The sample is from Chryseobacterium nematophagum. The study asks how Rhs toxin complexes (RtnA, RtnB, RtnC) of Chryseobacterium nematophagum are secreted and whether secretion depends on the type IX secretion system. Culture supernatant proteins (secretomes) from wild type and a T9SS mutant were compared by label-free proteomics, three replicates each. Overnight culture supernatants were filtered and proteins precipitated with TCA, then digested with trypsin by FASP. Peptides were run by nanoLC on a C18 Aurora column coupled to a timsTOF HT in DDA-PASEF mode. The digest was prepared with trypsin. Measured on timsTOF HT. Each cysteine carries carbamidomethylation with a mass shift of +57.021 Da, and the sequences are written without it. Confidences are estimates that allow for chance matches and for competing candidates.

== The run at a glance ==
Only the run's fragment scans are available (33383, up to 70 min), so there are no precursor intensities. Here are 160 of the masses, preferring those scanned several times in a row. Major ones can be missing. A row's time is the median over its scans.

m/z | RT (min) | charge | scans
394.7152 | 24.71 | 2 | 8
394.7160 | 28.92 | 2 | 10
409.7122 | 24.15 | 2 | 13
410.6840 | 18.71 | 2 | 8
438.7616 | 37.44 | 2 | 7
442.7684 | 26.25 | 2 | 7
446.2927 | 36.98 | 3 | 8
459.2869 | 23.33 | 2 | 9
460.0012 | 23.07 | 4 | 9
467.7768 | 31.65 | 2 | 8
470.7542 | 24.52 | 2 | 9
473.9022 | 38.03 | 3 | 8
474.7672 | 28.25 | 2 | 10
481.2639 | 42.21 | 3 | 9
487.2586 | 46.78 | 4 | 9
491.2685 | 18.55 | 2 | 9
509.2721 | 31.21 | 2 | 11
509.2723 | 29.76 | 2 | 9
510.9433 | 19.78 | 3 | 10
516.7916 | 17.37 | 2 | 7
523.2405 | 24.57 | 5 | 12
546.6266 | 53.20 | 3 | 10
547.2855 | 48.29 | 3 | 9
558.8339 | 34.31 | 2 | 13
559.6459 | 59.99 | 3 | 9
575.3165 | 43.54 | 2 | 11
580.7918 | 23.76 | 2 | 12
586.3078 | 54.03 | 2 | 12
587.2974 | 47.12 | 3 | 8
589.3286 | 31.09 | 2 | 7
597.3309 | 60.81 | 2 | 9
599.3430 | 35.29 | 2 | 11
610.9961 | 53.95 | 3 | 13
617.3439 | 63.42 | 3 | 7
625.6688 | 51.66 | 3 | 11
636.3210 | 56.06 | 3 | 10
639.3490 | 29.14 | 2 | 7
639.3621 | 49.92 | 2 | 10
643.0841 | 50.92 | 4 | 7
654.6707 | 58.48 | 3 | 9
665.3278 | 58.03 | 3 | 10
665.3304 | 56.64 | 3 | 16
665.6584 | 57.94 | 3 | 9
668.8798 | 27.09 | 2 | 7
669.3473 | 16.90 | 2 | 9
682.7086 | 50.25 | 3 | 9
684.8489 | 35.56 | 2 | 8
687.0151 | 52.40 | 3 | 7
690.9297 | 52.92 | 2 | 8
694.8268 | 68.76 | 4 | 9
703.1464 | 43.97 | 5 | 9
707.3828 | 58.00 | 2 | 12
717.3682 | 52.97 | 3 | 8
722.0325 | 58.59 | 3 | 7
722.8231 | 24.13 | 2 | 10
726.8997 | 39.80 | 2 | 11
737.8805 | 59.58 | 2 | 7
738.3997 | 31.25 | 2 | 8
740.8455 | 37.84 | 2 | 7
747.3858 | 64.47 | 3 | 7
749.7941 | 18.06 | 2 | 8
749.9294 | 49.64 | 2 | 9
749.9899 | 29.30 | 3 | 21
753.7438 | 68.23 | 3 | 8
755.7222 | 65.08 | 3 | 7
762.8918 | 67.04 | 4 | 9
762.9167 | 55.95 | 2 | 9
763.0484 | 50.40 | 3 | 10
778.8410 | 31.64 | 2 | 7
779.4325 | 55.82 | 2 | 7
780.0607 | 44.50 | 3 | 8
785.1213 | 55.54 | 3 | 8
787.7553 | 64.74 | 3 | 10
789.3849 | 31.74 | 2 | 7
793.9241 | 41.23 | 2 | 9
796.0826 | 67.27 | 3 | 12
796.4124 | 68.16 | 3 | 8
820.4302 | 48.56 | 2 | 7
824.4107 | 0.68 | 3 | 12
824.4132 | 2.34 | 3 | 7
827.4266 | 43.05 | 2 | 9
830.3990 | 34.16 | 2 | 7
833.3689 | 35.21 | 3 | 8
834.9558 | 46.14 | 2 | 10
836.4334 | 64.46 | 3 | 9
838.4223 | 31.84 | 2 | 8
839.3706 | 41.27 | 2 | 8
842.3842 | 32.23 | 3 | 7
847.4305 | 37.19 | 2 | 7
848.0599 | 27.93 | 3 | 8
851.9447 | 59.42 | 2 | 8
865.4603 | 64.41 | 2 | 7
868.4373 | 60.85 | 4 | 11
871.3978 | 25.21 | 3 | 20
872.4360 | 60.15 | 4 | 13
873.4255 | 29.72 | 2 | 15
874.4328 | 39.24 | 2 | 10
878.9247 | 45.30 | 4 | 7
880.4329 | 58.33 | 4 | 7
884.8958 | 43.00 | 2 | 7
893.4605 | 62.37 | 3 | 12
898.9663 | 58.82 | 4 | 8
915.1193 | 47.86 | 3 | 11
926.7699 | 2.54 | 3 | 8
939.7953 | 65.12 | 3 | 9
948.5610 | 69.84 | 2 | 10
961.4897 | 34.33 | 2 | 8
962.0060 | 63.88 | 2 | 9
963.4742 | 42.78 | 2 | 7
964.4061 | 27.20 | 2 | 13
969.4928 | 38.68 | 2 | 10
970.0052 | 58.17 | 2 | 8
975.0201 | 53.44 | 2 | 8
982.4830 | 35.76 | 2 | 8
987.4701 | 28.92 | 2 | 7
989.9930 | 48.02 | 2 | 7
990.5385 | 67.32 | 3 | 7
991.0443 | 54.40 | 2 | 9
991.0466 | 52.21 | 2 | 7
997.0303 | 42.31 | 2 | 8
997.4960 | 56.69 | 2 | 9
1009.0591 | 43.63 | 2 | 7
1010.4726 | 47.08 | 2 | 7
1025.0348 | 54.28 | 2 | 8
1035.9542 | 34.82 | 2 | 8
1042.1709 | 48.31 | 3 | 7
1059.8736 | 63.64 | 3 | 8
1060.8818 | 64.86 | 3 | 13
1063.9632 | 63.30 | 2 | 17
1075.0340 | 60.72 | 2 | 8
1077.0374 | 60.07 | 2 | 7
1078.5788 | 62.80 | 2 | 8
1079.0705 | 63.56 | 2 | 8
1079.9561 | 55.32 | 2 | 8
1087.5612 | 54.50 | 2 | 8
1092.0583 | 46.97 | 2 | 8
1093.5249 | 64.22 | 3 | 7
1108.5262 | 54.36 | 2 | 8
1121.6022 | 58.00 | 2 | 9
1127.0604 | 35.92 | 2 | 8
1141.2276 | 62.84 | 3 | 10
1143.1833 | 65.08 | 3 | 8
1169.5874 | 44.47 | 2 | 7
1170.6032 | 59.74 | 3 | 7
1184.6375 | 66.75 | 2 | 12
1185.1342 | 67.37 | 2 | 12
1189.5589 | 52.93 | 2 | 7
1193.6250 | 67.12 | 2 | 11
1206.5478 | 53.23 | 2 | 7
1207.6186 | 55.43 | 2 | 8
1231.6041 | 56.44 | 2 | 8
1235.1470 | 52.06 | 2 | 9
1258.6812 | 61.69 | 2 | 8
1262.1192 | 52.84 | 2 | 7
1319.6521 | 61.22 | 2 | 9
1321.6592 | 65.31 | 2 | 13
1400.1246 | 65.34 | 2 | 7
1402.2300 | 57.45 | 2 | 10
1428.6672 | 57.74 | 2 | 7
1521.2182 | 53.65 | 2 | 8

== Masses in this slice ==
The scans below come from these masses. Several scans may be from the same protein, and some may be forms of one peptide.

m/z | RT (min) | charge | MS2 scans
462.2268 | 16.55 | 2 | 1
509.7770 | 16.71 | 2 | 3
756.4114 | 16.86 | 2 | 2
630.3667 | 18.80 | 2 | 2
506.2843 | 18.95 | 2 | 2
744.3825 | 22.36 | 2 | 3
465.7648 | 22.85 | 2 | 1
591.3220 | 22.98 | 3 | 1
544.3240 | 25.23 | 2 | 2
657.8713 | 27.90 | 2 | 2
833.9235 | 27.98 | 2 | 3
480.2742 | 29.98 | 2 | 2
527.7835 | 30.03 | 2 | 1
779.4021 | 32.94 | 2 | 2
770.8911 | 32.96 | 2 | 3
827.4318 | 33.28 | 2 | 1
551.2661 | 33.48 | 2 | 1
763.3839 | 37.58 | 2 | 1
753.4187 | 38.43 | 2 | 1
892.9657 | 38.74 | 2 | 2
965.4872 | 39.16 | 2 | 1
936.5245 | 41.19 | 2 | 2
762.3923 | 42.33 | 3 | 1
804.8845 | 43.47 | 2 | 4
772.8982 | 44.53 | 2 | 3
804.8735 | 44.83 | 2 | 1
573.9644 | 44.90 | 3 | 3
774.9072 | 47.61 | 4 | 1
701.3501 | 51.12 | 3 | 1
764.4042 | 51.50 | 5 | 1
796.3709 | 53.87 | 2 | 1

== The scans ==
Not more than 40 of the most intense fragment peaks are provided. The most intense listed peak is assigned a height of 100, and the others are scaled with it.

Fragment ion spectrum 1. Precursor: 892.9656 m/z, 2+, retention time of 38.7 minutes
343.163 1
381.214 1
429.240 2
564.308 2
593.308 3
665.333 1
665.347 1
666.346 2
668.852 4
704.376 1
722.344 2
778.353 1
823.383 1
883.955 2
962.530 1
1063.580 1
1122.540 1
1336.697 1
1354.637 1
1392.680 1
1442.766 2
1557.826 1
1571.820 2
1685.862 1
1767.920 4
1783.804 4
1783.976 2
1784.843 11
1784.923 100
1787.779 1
Potential peptides:
- VNELHETGEIVNGFVK (highly likely, 90%)
Annotated peaks: 564.308: y5 | 962.530: y9 | 1063.580: y10 | 665.347: y12 2+ | 1442.766: y13 | 1571.820: y14 | 1685.862: y15 | 343.163: b3 | 593.308: b5 | 722.344: b6 | 823.383: b7 | 1122.540: b10 | 1392.680: b13 | 883.955: prec-H2O 2+ | 1784.923: prec

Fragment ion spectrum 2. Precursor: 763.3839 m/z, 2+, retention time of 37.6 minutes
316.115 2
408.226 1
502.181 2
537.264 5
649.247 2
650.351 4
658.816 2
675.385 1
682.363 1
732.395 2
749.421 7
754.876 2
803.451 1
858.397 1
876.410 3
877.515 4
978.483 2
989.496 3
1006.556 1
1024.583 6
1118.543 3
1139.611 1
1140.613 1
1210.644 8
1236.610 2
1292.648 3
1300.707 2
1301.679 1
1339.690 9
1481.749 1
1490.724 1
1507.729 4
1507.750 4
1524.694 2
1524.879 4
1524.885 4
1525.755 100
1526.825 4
Potential peptides:
- GEEADFKVIEFNK (almost certain, 99%)
Annotated peaks: 408.226: y3 | 537.264: y4 | 650.351: y5 | 749.421: y6 | 877.515: y7 | 1024.583: y8 | 1139.611: y9 | 1210.644: y10 | 1339.690: y11 | 316.115: b3 | 502.181: b5 | 649.247: b6 | 876.410: b8 | 989.496: b9 | 1118.543: b10 | 732.395: y6-NH3 | 858.397: b8-H2O | 754.876: prec-NH3 2+ | 1525.755: prec | 1140.613: y9 M+1

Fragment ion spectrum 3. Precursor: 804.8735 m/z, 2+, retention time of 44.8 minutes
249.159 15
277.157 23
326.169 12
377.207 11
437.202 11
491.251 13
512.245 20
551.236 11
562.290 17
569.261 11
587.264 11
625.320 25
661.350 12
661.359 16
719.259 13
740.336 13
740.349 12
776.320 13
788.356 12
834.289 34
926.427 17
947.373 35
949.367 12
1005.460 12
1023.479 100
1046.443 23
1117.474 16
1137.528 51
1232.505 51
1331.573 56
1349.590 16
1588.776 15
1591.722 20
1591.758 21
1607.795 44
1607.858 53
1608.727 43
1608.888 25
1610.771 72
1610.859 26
Potential peptides:
- QLTENPWDTFETK (highly likely, 90%)
Annotated peaks: 377.207: y3 | 625.320: y5 | 740.349: y6 | 926.427: y7 | 1023.479: y8 | 512.245: y8 2+ | 1137.528: y9 | 569.261: y9 2+ | 1005.460: y8-H2O | 1349.590: y11-H2O | 326.169: b3-NH3

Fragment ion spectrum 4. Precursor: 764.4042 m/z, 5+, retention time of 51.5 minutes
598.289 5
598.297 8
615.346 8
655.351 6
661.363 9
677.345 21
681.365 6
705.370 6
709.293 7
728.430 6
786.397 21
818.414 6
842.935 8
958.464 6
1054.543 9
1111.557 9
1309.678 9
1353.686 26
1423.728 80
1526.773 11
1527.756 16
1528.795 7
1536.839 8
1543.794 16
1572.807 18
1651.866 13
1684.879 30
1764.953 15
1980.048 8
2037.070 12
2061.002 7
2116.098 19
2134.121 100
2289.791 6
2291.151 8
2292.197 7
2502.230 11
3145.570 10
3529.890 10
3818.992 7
Potential peptides:
- TKGGM[+15.9949]IVDVHGIEAFLPGSQIDVKPIKDYDQFVGK (highly likely, 90%)
Annotated peaks: 1309.678: y11 | 655.351: y11 2+ | 1536.839: y13 | 1651.866: y14 | 1764.953: y15 | 1980.048: y17 | 2037.070: y18 | 2134.121: y19 | 818.414: b8 | 1054.543: b10 | 1111.557: b11 | 1353.686: b13 | 677.345: b13 2+ | 786.397: b15 2+ | 1684.879: b16 | 842.935: b16 2+ | 598.297: y10-NH3 2+ | 2116.098: y19-H2O

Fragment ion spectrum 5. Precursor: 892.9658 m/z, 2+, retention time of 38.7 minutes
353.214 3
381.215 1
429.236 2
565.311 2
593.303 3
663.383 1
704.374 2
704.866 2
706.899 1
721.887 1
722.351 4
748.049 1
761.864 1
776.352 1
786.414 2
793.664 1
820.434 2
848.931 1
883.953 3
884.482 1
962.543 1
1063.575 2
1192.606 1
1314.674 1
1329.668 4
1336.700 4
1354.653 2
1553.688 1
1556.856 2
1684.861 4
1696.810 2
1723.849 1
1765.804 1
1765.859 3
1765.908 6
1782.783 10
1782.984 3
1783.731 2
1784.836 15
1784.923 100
The same precursor as scan 1 and at about the same time. The peaks in common include scan 1's b5, b6, y9 and y10.
Potential peptides:
- VNELHETGEIVNGFVK (highly likely, 90%)
Annotated peaks: 663.383: y6 | 962.543: y9 | 1063.575: y10 | 1192.606: y11 | 1329.668: y12 | 721.887: y13 2+ | 786.414: y14 2+ | 593.303: b5 | 722.351: b6 | 761.864: b14-NH3 2+ | 565.311: a5 | 883.953: prec-H2O 2+ | 1784.923: prec

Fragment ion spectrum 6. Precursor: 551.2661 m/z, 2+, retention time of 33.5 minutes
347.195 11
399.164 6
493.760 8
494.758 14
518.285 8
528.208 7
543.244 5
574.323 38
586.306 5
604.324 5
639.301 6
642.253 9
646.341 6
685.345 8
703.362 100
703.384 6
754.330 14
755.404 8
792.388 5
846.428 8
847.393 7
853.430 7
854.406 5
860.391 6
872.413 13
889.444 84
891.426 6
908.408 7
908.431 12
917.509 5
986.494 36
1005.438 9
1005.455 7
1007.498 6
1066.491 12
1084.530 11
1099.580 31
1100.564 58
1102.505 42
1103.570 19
Potential peptides:
- DPWENIEAK (almost certain, 99%)
Annotated peaks: 347.195: y3 | 574.323: y5 | 703.362: y6 | 889.444: y7 | 986.494: y8 | 493.760: y8 2+ | 399.164: b3 | 528.208: b4 | 642.253: b5 | 685.345: y6-H2O | 872.413: y7-NH3

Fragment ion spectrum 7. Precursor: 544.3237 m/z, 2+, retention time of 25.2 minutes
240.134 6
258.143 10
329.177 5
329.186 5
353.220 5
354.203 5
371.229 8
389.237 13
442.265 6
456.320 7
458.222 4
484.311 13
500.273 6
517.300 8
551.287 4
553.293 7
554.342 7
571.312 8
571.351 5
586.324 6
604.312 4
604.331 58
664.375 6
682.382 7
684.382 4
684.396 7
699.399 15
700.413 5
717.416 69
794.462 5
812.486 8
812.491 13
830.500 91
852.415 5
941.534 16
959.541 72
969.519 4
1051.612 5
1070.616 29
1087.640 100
Potential peptides:
- KEIISQLEK (almost certain, 99%)
Annotated peaks: 389.237: y3 | 517.300: y4 | 604.331: y5 | 717.416: y6 | 830.500: y7 | 959.541: y8 | 258.143: b2 | 371.229: b3 | 484.311: b4 | 571.351: b5 | 699.399: b6 | 812.486: b7 | 941.534: b8 | 500.273: y4-NH3 | 586.324: y5-H2O | 240.134: b2-H2O | 353.220: b3-H2O | 354.203: b3-NH3 | 682.382: b6-NH3 | 794.462: b7-H2O | 456.320: a4 | 1087.640: prec | 442.265: int. IISQ | 458.222: int. SQLE

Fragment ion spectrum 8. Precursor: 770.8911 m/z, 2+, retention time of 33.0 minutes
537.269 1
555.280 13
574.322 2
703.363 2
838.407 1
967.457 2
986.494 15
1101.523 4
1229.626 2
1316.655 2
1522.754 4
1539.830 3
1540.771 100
Compared with scan 6, this peptide measures about 439.25 Da heavier. Shared peaks include that scan's y5, y6 and y8. Shifted by that mass: that scan's b3 to 838.407 (b7 here), b4 to 967.457 (b8 here).
Potential peptides:
- [-17.0265]-QLSKDPWENIEAK (almost certain, 99%)
Annotated peaks: 574.322: y5 | 703.363: y6 | 986.494: y8 | 1101.523: y9 | 1229.626: y10 | 1316.655: y11 | 555.280: b5 | 838.407: b7 | 967.457: b8 | 537.269: b5-H2O | 1540.771: prec

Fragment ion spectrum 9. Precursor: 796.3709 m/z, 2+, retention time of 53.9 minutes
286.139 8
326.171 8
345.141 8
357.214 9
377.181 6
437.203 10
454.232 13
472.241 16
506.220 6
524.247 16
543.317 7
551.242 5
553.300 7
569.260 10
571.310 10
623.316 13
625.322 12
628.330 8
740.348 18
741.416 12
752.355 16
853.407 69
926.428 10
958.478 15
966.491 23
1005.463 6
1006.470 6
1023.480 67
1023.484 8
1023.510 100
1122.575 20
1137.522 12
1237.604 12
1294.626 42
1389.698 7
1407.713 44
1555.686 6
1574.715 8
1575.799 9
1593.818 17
Compared with scan 3, this peptide measures about 17.01 Da lighter. Recurring here: that scan's y5, y6, y7, y8 and y9.
Potential peptides:
- [-17.0265]-QLTENPWDTFETK (almost certain, 99%)
Annotated peaks: 625.322: y5 | 740.348: y6 | 926.428: y7 | 1023.480: y8 | 1137.522: y9 | 326.171: b3 | 569.260: b5 | 1005.463: y8-H2O | 437.203: b4-H2O | 551.242: b5-H2O | 345.141: int. TEN | 1006.470: y8-H2O M+1

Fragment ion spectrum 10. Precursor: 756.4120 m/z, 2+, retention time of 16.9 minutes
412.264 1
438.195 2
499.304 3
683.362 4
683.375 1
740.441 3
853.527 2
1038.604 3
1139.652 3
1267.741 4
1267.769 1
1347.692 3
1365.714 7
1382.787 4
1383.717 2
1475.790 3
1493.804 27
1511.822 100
Potential peptides:
- EDKTGQLQLSHKK (almost certain, 99%)
Annotated peaks: 412.264: y3 | 499.304: y4 | 740.441: y6 | 853.527: y7 | 1038.604: y9 | 1139.652: y10 | 1267.741: y11 | 1382.787: y12 | 1365.714: b12 | 683.362: b12 2+ | 683.375: y12-NH3 2+ | 1347.692: b12-H2O | 1511.822: prec

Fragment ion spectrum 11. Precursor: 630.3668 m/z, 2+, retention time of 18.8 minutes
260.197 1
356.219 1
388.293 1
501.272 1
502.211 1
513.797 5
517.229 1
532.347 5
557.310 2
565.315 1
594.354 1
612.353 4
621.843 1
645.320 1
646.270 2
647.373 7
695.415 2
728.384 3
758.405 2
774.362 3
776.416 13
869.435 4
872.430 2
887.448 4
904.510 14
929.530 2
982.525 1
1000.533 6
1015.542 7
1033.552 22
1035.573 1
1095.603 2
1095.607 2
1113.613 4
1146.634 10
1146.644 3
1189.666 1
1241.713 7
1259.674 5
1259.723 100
Potential peptides:
- LLEKEDGSKIK (almost certain, 99%)
Annotated peaks: 260.197: y2 | 388.293: y3 | 532.347: y5 | 647.373: y6 | 776.416: y7 | 904.510: y8 | 1033.552: y9 | 1146.634: y10 | 356.219: b3 | 728.384: b6 | 872.430: b8 | 1000.533: b9 | 1113.613: b10 | 557.310: b10 2+ | 758.405: y7-H2O | 1015.542: y9-H2O | 565.315: y10-NH3 2+ | 982.525: b9-H2O | 1095.603: b10-H2O | 1259.723: prec | 502.211: int. EKED

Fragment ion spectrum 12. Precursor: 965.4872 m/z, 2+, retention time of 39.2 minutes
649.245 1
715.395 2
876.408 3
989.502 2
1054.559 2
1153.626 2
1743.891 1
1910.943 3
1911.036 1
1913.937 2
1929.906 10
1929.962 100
Compared with scan 2, the neutral mass is about 404.21 Da heavier. Shared peaks include that scan's b6, b8 and b9. Shifted by that mass: scan 2's y5 to 1054.559 (y8 here), y6 to 1153.626 (y9 here), y11 to 1743.891 (y14 here).
Potential peptides:
- GEEADFKVIEFNKEFK (highly likely, 90%)
Annotated peaks: 1054.559: y8 | 1153.626: y9 | 1743.891: y14 | 649.245: b6 | 876.408: b8 | 989.502: b9 | 1929.962: prec

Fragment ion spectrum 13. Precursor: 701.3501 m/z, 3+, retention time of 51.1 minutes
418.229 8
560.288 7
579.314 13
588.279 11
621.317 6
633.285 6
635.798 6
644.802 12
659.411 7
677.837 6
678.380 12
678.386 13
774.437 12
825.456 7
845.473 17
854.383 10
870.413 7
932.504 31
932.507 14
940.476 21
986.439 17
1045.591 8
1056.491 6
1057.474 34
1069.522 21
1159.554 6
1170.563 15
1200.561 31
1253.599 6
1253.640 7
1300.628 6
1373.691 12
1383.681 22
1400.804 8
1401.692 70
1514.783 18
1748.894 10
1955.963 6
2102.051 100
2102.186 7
Potential peptides:
- [-17.0265]-QLEPHPWDALSADLKVGDK (highly likely, 90%)
Annotated peaks: 418.229: y4 | 659.411: y6 | 774.437: y7 | 845.473: y8 | 932.504: y9 | 1045.591: y10 | 1514.783: y14 | 1748.894: y16 | 588.279: b5 | 986.439: b8 | 1057.474: b9 | 1170.563: b10 | 1955.963: b18 | 854.383: b7-NH3 | 560.288: a5 | 2102.051: prec

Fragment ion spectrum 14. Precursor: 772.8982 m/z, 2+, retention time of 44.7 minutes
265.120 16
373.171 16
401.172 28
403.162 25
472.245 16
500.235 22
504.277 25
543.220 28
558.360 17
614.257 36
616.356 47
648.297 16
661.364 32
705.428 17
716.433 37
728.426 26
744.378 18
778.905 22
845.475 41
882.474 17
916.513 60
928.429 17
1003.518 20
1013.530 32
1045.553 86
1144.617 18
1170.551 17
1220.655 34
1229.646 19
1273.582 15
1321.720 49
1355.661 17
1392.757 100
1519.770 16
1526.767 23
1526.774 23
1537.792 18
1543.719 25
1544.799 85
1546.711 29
Potential peptides:
- VGDEVEAEVLTLDR (almost certain, 99%)
Annotated peaks: 504.277: y4 | 716.433: y6 | 845.475: y7 | 916.513: y8 | 1045.553: y9 | 1144.617: y10 | 401.172: b4 | 500.235: b5 | 928.429: b9 | 373.171: a4
Apparently also in the isolation window: EYQGTALYATGNTDKFLANLK [z=3] - 558.360: y5 | 705.428: y6 | 1321.720: y12 | 1392.757: y13

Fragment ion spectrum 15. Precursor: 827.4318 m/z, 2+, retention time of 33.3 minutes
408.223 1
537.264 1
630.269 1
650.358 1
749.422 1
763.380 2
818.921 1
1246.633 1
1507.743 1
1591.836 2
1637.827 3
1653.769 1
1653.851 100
Relative to scan 2, this peptide measures about 128.10 Da heavier. Shared peaks include scan 2's y3, y4, y5 and y6. Moved by the same mass: scan 2's b5 to 630.269 (b6 here), b10 to 1246.633 (b11 here).
Potential peptides:
- KGEEADFKVIEFNK (highly likely, 90%)
Annotated peaks: 408.223: y3 | 537.264: y4 | 650.358: y5 | 749.422: y6 | 763.380: y13 2+ | 630.269: b6 | 1246.633: b11 | 1507.743: b13 | 818.921: prec-NH3 2+ | 1653.851: prec

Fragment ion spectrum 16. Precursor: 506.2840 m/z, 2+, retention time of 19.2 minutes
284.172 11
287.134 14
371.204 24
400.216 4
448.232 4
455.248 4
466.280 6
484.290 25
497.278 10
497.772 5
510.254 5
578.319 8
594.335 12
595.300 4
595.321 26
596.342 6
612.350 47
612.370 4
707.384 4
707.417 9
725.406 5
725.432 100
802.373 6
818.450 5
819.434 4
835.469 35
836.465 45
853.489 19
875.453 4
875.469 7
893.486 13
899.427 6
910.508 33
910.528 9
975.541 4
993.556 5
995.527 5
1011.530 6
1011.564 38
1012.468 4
Potential peptides:
- TGQLQLSHK (almost certain, 99%)
Annotated peaks: 284.172: y2 | 371.204: y3 | 484.290: y4 | 612.350: y5 | 725.432: y6 | 853.489: y7 | 910.508: y8 | 287.134: b3 | 400.216: b4 | 466.280: y4-H2O | 594.335: y5-H2O | 595.321: y5-NH3 | 707.417: y6-H2O | 835.469: y7-H2O | 836.465: y7-NH3 | 893.486: y8-NH3 | 497.278: prec-H2O 2+ | 497.772: prec-NH3 2+ | 1011.564: prec

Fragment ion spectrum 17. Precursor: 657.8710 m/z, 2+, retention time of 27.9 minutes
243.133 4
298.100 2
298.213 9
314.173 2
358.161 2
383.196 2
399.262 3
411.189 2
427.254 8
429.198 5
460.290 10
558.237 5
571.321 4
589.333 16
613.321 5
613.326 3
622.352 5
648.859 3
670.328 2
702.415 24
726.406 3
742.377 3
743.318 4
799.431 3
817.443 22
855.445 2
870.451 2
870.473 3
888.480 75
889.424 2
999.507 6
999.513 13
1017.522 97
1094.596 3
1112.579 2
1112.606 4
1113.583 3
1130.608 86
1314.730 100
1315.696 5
Potential peptides:
- ALIEADIEGQKK (almost certain, 99%)
Annotated peaks: 460.290: y4 | 589.333: y5 | 702.415: y6 | 817.443: y7 | 888.480: y8 | 1017.522: y9 | 1130.608: y10 | 622.352: y11 2+ | 298.213: b3 | 427.254: b4 | 613.321: b6 | 726.406: b7 | 855.445: b8 | 571.321: y5-H2O | 799.431: y7-H2O | 870.473: y8-H2O | 999.513: y9-H2O | 1112.606: y10-H2O | 1113.583: y10-NH3 | 399.262: a4 | 648.859: prec-H2O 2+ | 1314.730: prec | 243.133: int. IE | 314.173: int. IEA | 358.161: int. DIE | 429.198: int. IEAD

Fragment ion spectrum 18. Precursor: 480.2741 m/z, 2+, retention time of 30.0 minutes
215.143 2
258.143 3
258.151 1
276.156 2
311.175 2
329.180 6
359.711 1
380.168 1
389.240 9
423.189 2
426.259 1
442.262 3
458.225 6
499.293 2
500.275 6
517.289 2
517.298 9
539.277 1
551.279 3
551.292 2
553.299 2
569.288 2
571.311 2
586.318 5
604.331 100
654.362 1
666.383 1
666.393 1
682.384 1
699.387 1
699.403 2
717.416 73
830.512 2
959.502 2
Relative to scan 7, this peptide measures about 128.10 Da lighter. Recurring here: scan 7's y3, y4, y5 and y6. Moved by the same mass: that scan's b6 to 571.311 (b5 here).
Potential peptides:
- EIISQLEK (almost certain, 99%)
Annotated peaks: 276.156: y2 | 389.240: y3 | 517.298: y4 | 604.331: y5 | 717.416: y6 | 571.311: b5 | 258.143: y2-H2O | 499.293: y4-H2O | 500.275: y4-NH3 | 586.318: y5-H2O | 699.403: y6-H2O | 553.299: b5-H2O | 666.383: b6-H2O | 329.180: int. ISQ | 458.225: int. SQLE

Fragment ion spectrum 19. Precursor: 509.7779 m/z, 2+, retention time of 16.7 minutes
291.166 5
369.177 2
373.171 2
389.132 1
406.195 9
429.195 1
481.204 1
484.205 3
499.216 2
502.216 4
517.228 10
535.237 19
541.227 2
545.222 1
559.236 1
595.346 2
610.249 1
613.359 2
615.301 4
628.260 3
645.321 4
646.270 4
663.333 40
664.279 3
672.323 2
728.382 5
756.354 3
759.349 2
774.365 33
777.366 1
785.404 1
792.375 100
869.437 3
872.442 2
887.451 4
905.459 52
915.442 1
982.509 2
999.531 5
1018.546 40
Against scan 11, this peptide measures about 241.18 Da lighter. Recurring here: scan 11's b6 and b8. Moved by the same mass: that scan's y5 to 291.166 (y3 here), y6 to 406.195 (y4 here), y7 to 535.237 (y5 here), y8 to 663.333 (y6 here), y9 to 792.375 (y7 here).
Potential peptides:
- LLEKEDGSK (almost certain, 99%)
Annotated peaks: 291.166: y3 | 406.195: y4 | 535.237: y5 | 663.333: y6 | 792.375: y7 | 905.459: y8 | 613.359: b5 | 728.382: b6 | 785.404: b7 | 872.442: b8 | 517.228: y5-H2O | 645.321: y6-H2O | 774.365: y7-H2O | 887.451: y8-H2O | 595.346: b5-H2O | 1018.546: prec | 373.171: int. KED | 389.132: int. EDGS | 502.216: int. EKED

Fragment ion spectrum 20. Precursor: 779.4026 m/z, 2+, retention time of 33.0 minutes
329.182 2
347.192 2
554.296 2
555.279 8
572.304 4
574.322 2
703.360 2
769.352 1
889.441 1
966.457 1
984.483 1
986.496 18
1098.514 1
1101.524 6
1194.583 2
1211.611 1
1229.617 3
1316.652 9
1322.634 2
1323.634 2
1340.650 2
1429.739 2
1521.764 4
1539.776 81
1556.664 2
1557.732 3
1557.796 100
Compared with scan 8, this peptide measures about 17.02 Da heavier. Shared peaks include that scan's y5, y6, y8, y9, y10 and y11. Shifted by that mass: scan 8's b5 to 572.304, b8 to 984.483.
Potential peptides:
- QLSKDPWENIEAK (almost certain, 99%)
Annotated peaks: 347.192: y3 | 574.322: y5 | 703.360: y6 | 889.441: y7 | 986.496: y8 | 1101.524: y9 | 1229.617: y10 | 1316.652: y11 | 1429.739: y12 | 329.182: b3 | 572.304: b5 | 984.483: b8 | 1098.514: b9 | 1211.611: b10 | 1340.650: b11 | 554.296: b5-H2O | 555.279: b5-NH3 | 966.457: b8-H2O | 1194.583: b10-NH3 | 1322.634: b11-H2O | 1323.634: b11-NH3 | 1557.796: prec | 769.352: int. PWENIE

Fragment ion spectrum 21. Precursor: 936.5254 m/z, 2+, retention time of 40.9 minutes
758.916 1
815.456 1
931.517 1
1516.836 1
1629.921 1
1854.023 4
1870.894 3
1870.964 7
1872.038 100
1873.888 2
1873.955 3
Potential peptides:
- EIISQLEKGQ[+0.9840]VLEGTVK (about even, 50%)
Annotated peaks: 931.517: y9 | 1516.836: y14 | 758.916: y14 2+ | 1629.921: y15 | 815.456: y15 2+ | 1872.038: prec

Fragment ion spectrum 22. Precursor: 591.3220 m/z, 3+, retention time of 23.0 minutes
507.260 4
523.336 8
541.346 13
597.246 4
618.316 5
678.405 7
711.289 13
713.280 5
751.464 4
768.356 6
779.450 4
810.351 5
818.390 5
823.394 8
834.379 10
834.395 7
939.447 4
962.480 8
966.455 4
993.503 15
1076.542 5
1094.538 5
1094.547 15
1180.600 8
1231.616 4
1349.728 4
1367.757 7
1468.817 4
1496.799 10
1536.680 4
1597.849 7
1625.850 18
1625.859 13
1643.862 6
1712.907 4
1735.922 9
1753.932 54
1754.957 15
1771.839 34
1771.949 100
Potential peptides:
- RVVVSHTGIFRDEEK (almost certain, 99%)
Annotated peaks: 823.394: y6 | 993.503: y8 | 1094.547: y9 | 1231.616: y10 | 541.346: b5 | 678.405: b6 | 779.450: b7 | 1367.757: b12 | 1496.799: b13 | 1625.850: b14 | 1076.542: y9-H2O | 1597.849: y14-H2O | 523.336: b5-H2O | 1771.949: prec

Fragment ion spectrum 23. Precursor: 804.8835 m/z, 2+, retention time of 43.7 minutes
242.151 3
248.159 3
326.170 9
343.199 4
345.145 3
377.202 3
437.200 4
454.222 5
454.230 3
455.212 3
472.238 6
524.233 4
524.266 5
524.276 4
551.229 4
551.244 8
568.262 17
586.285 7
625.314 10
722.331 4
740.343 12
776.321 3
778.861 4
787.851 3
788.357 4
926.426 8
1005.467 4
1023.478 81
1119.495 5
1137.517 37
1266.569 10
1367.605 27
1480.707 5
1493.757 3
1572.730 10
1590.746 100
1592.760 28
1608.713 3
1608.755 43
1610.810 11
The same precursor as scan 3. The peaks in common include that scan's y3, y5, y6, y7, y8 and y9.
Potential peptides:
- QLTENPWDTFETK (almost certain, 99%)
Annotated peaks: 248.159: y2 | 377.202: y3 | 524.276: y4 | 625.314: y5 | 740.343: y6 | 926.426: y7 | 1023.478: y8 | 1137.517: y9 | 1266.569: y10 | 1367.605: y11 | 1480.707: y12 | 242.151: b2 | 343.199: b3 | 472.238: b4 | 586.285: b5 | 722.331: y6-H2O | 1005.467: y8-H2O | 1119.495: y9-H2O | 326.170: b3-NH3 | 454.230: b4-H2O | 455.212: b4-NH3 | 568.262: b5-H2O | 1608.755: prec | 776.321: int. PWDTFE

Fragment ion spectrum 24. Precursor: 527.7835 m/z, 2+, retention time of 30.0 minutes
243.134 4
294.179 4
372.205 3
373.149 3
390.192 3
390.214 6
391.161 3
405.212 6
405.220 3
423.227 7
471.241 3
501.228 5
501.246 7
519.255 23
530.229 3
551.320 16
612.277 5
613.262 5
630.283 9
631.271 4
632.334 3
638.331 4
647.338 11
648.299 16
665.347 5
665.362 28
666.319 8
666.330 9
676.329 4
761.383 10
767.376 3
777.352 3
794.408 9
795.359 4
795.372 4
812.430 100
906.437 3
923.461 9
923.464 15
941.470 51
Potential peptides:
- IEFNKEFK (almost certain, 99%)
Annotated peaks: 294.179: y2 | 423.227: y3 | 551.320: y4 | 665.362: y5 | 812.430: y6 | 941.470: y7 | 471.241: y7 2+ | 243.134: b2 | 632.334: b5 | 761.383: b6 | 405.212: y3-H2O | 923.464: y7-H2O | 373.149: int. EFN-H2O | 390.214: int. FNK | 391.161: int. EFN | 519.255: int. EFNK

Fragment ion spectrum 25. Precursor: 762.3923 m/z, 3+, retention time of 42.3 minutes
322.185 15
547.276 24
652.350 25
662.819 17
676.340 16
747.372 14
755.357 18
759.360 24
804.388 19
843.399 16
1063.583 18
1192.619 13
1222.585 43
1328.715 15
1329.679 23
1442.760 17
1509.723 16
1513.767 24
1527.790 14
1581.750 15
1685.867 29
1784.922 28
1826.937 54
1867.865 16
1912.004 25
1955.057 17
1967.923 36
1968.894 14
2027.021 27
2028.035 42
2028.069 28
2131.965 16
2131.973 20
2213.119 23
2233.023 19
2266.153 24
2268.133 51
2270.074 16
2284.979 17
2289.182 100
Against scan 5, this peptide measures about 500.24 Da heavier. Recurring here: that scan's y10, y11 and y12. Moved by the same mass: that scan's b6 to 1222.585 (b10 here).
Potential peptides:
- AWDKVNELHETGEIVNGFVK (highly likely, 90%)
Annotated peaks: 1063.583: y10 | 1192.619: y11 | 1329.679: y12 | 1442.760: y13 | 1685.867: y15 | 1784.922: y16 | 2028.035: y18 | 843.399: b7 | 547.276: b9 2+ | 1222.585: b10 | 1509.723: b13 | 755.357: b13 2+

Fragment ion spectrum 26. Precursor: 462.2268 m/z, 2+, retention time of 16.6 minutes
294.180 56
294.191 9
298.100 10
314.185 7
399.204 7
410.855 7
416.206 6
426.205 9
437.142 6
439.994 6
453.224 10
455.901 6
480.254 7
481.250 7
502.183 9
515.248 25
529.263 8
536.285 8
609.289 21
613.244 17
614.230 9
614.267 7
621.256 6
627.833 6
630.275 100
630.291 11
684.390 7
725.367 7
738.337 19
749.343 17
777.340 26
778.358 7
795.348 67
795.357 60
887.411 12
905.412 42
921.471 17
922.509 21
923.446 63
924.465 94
Potential peptides:
- KGEEADFK (almost certain, 99%)
Annotated peaks: 294.180: y2 | 480.254: y4 | 609.289: y5 | 738.337: y6 | 795.348: y7 | 515.248: b5 | 630.275: b6 | 777.340: b7 | 426.205: b4-H2O | 613.244: b6-NH3 | 453.224: prec-H2O 2+ | 923.446: prec

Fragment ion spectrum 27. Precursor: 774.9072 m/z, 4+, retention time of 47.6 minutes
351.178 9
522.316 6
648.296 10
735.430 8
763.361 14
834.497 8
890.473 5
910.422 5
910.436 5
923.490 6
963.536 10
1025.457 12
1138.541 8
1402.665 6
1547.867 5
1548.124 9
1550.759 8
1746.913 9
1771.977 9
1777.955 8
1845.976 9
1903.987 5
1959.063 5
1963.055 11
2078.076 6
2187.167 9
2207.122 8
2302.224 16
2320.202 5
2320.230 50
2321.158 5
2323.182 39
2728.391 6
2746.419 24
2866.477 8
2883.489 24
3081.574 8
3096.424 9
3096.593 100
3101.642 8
Potential peptides:
- VNHPSEILEDGQTVKVVILDFDDEKTR (almost certain, 99%)
Annotated peaks: 763.361: y6 | 910.422: y7 | 1025.457: y8 | 1138.541: y9 | 1777.955: y15 | 1963.055: y17 | 2078.076: y18 | 2207.122: y19 | 2320.202: y20 | 2746.419: y24 | 2883.489: y25 | 351.178: b3 | 890.473: b8 | 1746.913: b16 | 1845.976: b17 | 923.490: b17 2+ | 1959.063: b18 | 2187.167: b20 | 2728.391: y24-H2O | 2866.477: y25-NH3 | 1402.665: b13-H2O | 3096.593: prec

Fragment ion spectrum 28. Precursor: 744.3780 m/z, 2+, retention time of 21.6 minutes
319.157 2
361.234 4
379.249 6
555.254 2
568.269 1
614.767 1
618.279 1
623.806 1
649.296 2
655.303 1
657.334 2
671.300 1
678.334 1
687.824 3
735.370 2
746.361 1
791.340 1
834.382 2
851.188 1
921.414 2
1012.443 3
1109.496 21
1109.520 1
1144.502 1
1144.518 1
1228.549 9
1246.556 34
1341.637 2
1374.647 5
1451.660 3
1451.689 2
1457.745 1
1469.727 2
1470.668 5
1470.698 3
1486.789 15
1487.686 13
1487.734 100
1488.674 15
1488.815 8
Potential peptides:
- IKHPSEFCAVGDK (almost certain, 99%)
Annotated peaks: 319.157: y3 | 649.296: y6 | 1012.443: y9 | 1109.496: y10 | 555.254: y10 2+ | 1246.556: y11 | 1374.647: y12 | 687.824: y12 2+ | 379.249: b3 | 1341.637: b12 | 1228.549: y11-H2O | 614.767: y11-H2O 2+ | 361.234: b3-H2O | 735.370: prec-H2O 2+ | 1487.734: prec

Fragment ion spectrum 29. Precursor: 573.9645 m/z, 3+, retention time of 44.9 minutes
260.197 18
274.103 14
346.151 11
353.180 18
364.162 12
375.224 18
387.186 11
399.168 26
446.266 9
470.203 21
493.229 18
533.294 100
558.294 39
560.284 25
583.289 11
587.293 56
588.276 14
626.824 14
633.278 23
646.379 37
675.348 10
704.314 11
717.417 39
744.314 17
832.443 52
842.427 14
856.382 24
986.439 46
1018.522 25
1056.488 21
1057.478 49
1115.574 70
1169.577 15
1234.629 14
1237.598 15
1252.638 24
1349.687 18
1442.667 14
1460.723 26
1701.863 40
Potential peptides:
- QLEPHPWDALSADLK (almost certain, 99%)
Annotated peaks: 260.197: y2 | 375.224: y3 | 446.266: y4 | 533.294: y5 | 646.379: y6 | 717.417: y7 | 832.443: y8 | 1018.522: y9 | 1115.574: y10 | 558.294: y10 2+ | 1252.638: y11 | 626.824: y11 2+ | 1349.687: y12 | 675.348: y12 2+ | 1234.629: y11-H2O | 1460.723: y13-H2O | 353.180: b3-H2O | 587.293: b5-H2O | 588.276: b5-NH3 | 986.439: b8-NH3 | 493.229: b8-H2O 2+ | 1056.488: b9-H2O | 1057.478: b9-NH3 | 1169.577: b10-H2O | 1442.667: b13-H2O | 274.103: int. SAD | 346.151: int. EPH-H2O | 364.162: int. EPH | 387.186: int. DALS | 399.168: int. PWD | 470.203: int. PWDA | 583.289: int. PWDAL | 633.278: int. PHPWD | 704.314: int. PHPWDA

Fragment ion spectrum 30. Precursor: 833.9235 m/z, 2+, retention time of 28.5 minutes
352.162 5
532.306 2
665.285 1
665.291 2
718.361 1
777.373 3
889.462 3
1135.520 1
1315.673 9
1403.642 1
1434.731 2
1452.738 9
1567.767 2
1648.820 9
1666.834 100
Potential peptides:
- VN[+0.9840]HPSEILEDGQTVK (highly likely, 90%)
Annotated peaks: 532.306: y5 | 889.462: y8 | 1315.673: y12 | 1452.738: y13 | 1567.767: y14 | 352.162: b3 | 665.291: b6 | 1135.520: b10 | 1434.731: y13-H2O | 718.361: y13-NH3 2+ | 1403.642: b13-H2O | 1666.834: prec

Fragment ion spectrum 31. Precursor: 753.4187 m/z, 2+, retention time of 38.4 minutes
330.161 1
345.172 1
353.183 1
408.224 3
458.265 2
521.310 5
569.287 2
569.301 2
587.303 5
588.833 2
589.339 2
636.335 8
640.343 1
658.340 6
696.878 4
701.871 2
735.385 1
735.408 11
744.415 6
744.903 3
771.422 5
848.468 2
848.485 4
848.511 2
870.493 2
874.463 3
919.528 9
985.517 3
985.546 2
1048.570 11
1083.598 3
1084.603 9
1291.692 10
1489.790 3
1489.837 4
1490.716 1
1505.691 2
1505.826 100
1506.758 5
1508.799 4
Potential peptides:
- LTDKEAIVDINFK (almost certain, 99%)
Annotated peaks: 408.224: y3 | 521.310: y4 | 636.335: y5 | 735.408: y6 | 848.485: y7 | 919.528: y8 | 1048.570: y9 | 588.833: y10 2+ | 1291.692: y11 | 696.878: y12 2+ | 330.161: b3 | 458.265: b4 | 587.303: b5 | 658.340: b6 | 771.422: b7 | 870.493: b8 | 985.517: b9 | 569.287: b5-H2O | 744.415: prec-H2O 2+ | 744.903: prec-NH3 2+ | 1505.826: prec | 589.339: y10 2+ M+1

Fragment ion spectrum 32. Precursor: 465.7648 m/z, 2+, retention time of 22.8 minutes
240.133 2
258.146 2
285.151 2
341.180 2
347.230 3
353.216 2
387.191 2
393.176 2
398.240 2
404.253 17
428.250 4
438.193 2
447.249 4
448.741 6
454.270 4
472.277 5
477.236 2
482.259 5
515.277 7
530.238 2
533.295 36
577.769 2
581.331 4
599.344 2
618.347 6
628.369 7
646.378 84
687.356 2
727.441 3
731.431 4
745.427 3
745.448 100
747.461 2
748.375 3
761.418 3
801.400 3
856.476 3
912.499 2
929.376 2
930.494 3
Potential peptides:
- GQVLEGTVK (almost certain, 99%)
Annotated peaks: 347.230: y3 | 404.253: y4 | 533.295: y5 | 646.378: y6 | 745.448: y7 | 398.240: b4 | 258.146: y5-H2O 2+ | 628.369: y6-H2O | 727.441: y7-H2O | 856.476: y8-NH3 | 428.250: y8-H2O 2+ | 387.191: int. EGTV

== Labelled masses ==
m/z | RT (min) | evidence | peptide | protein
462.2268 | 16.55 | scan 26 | KGEEADFK | Small ribosomal subunit protein bS1 (A0A3M7L991)
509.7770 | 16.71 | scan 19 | LLEKEDGSK | Small ribosomal subunit protein bS1 (A0A3M7L991)
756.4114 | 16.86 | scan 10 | EDKTGQLQLSHKK | Small ribosomal subunit protein bS1 (A0A3M7L991)
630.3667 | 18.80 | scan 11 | LLEKEDGSKIK | Small ribosomal subunit protein bS1 (A0A3M7L991)
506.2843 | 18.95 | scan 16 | TGQLQLSHK | Small ribosomal subunit protein bS1 (A0A3M7L991)
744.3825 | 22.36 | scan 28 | IKHPSEFCAVGDK | Small ribosomal subunit protein bS1 (A0A3M7L991)
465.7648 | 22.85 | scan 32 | GQVLEGTVK | Small ribosomal subunit protein bS1 (A0A3M7L991)
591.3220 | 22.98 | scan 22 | RVVVSHTGIFRDEEK | Small ribosomal subunit protein bS1 (A0A3M7L991)
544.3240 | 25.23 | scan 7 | KEIISQLEK | Small ribosomal subunit protein bS1 (A0A3M7L991)
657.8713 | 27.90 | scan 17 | ALIEADIEGQKK | Small ribosomal subunit protein bS1 (A0A3M7L991)
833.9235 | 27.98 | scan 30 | VN[+0.9840]HPSEILEDGQTVK | Small ribosomal subunit protein bS1 (A0A3M7L991)
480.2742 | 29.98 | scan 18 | EIISQLEK | Small ribosomal subunit protein bS1 (A0A3M7L991)
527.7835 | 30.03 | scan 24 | IEFNKEFK | Small ribosomal subunit protein bS1 (A0A3M7L991)
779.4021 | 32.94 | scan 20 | QLSKDPWENIEAK | Small ribosomal subunit protein bS1 (A0A3M7L991)
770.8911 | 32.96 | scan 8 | [-17.0265]-QLSKDPWENIEAK | Small ribosomal subunit protein bS1 (A0A3M7L991)
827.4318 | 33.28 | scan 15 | KGEEADFKVIEFNK | Small ribosomal subunit protein bS1 (A0A3M7L991)
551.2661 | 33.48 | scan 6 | DPWENIEAK | Small ribosomal subunit protein bS1 (A0A3M7L991)
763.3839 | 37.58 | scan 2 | GEEADFKVIEFNK | Small ribosomal subunit protein bS1 (A0A3M7L991)
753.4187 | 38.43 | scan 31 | LTDKEAIVDINFK | Small ribosomal subunit protein bS1 (A0A3M7L991)
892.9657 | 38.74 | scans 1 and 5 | VNELHETGEIVNGFVK | Small ribosomal subunit protein bS1 (A0A3M7L991)
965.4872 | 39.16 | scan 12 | GEEADFKVIEFNKEFK | Small ribosomal subunit protein bS1 (A0A3M7L991)
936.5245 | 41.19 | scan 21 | EIISQLEKGQ[+0.9840]VLEGTVK (uncertain) | Small ribosomal subunit protein bS1 (A0A3M7L991), if the peptide is right
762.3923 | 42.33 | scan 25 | AWDKVNELHETGEIVNGFVK | Small ribosomal subunit protein bS1 (A0A3M7L991)
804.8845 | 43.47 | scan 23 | QLTENPWDTFETK | Small ribosomal subunit protein bS1 (A0A3M7L991)
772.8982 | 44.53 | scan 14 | VGDEVEAEVLTLDR | Small ribosomal subunit protein bS1 (A0A3M7L991)
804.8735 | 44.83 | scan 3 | QLTENPWDTFETK | Small ribosomal subunit protein bS1 (A0A3M7L991)
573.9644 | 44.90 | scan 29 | QLEPHPWDALSADLK | Small ribosomal subunit protein bS1 (A0A3M7L991)
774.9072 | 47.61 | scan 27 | VNHPSEILEDGQTVKVVILDFDDEKTR | Small ribosomal subunit protein bS1 (A0A3M7L991)
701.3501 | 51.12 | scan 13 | [-17.0265]-QLEPHPWDALSADLKVGDK | Small ribosomal subunit protein bS1 (A0A3M7L991)
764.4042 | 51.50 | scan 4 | TKGGM[+15.9949]IVDVHGIEAFLPGSQIDVKPIKDYDQFVGK | Small ribosomal subunit protein bS1 (A0A3M7L991)
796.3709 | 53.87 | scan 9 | [-17.0265]-QLTENPWDTFETK | Small ribosomal subunit protein bS1 (A0A3M7L991)

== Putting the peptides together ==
- Scans 1, 2, 3, 4, 5, 6, 7, 8, 9, 10, 11, 12, 13, 14, 15, 16, 17, 18, 19, 20, 22, 23, 24, 25, 26, 27, 28, 29, 30, 31 and 32: 27 peptides of Small ribosomal subunit protein bS1 (D1631_12990, A0A3M7L991). These scans cover residues 65-77, 107-119, 125-144, 147-181, 203-231, 259-285, 292-310, 355-368, 379-391, 433-445, 466-478 and 514-556 of its 595 residues. Scan 21 may belong here too.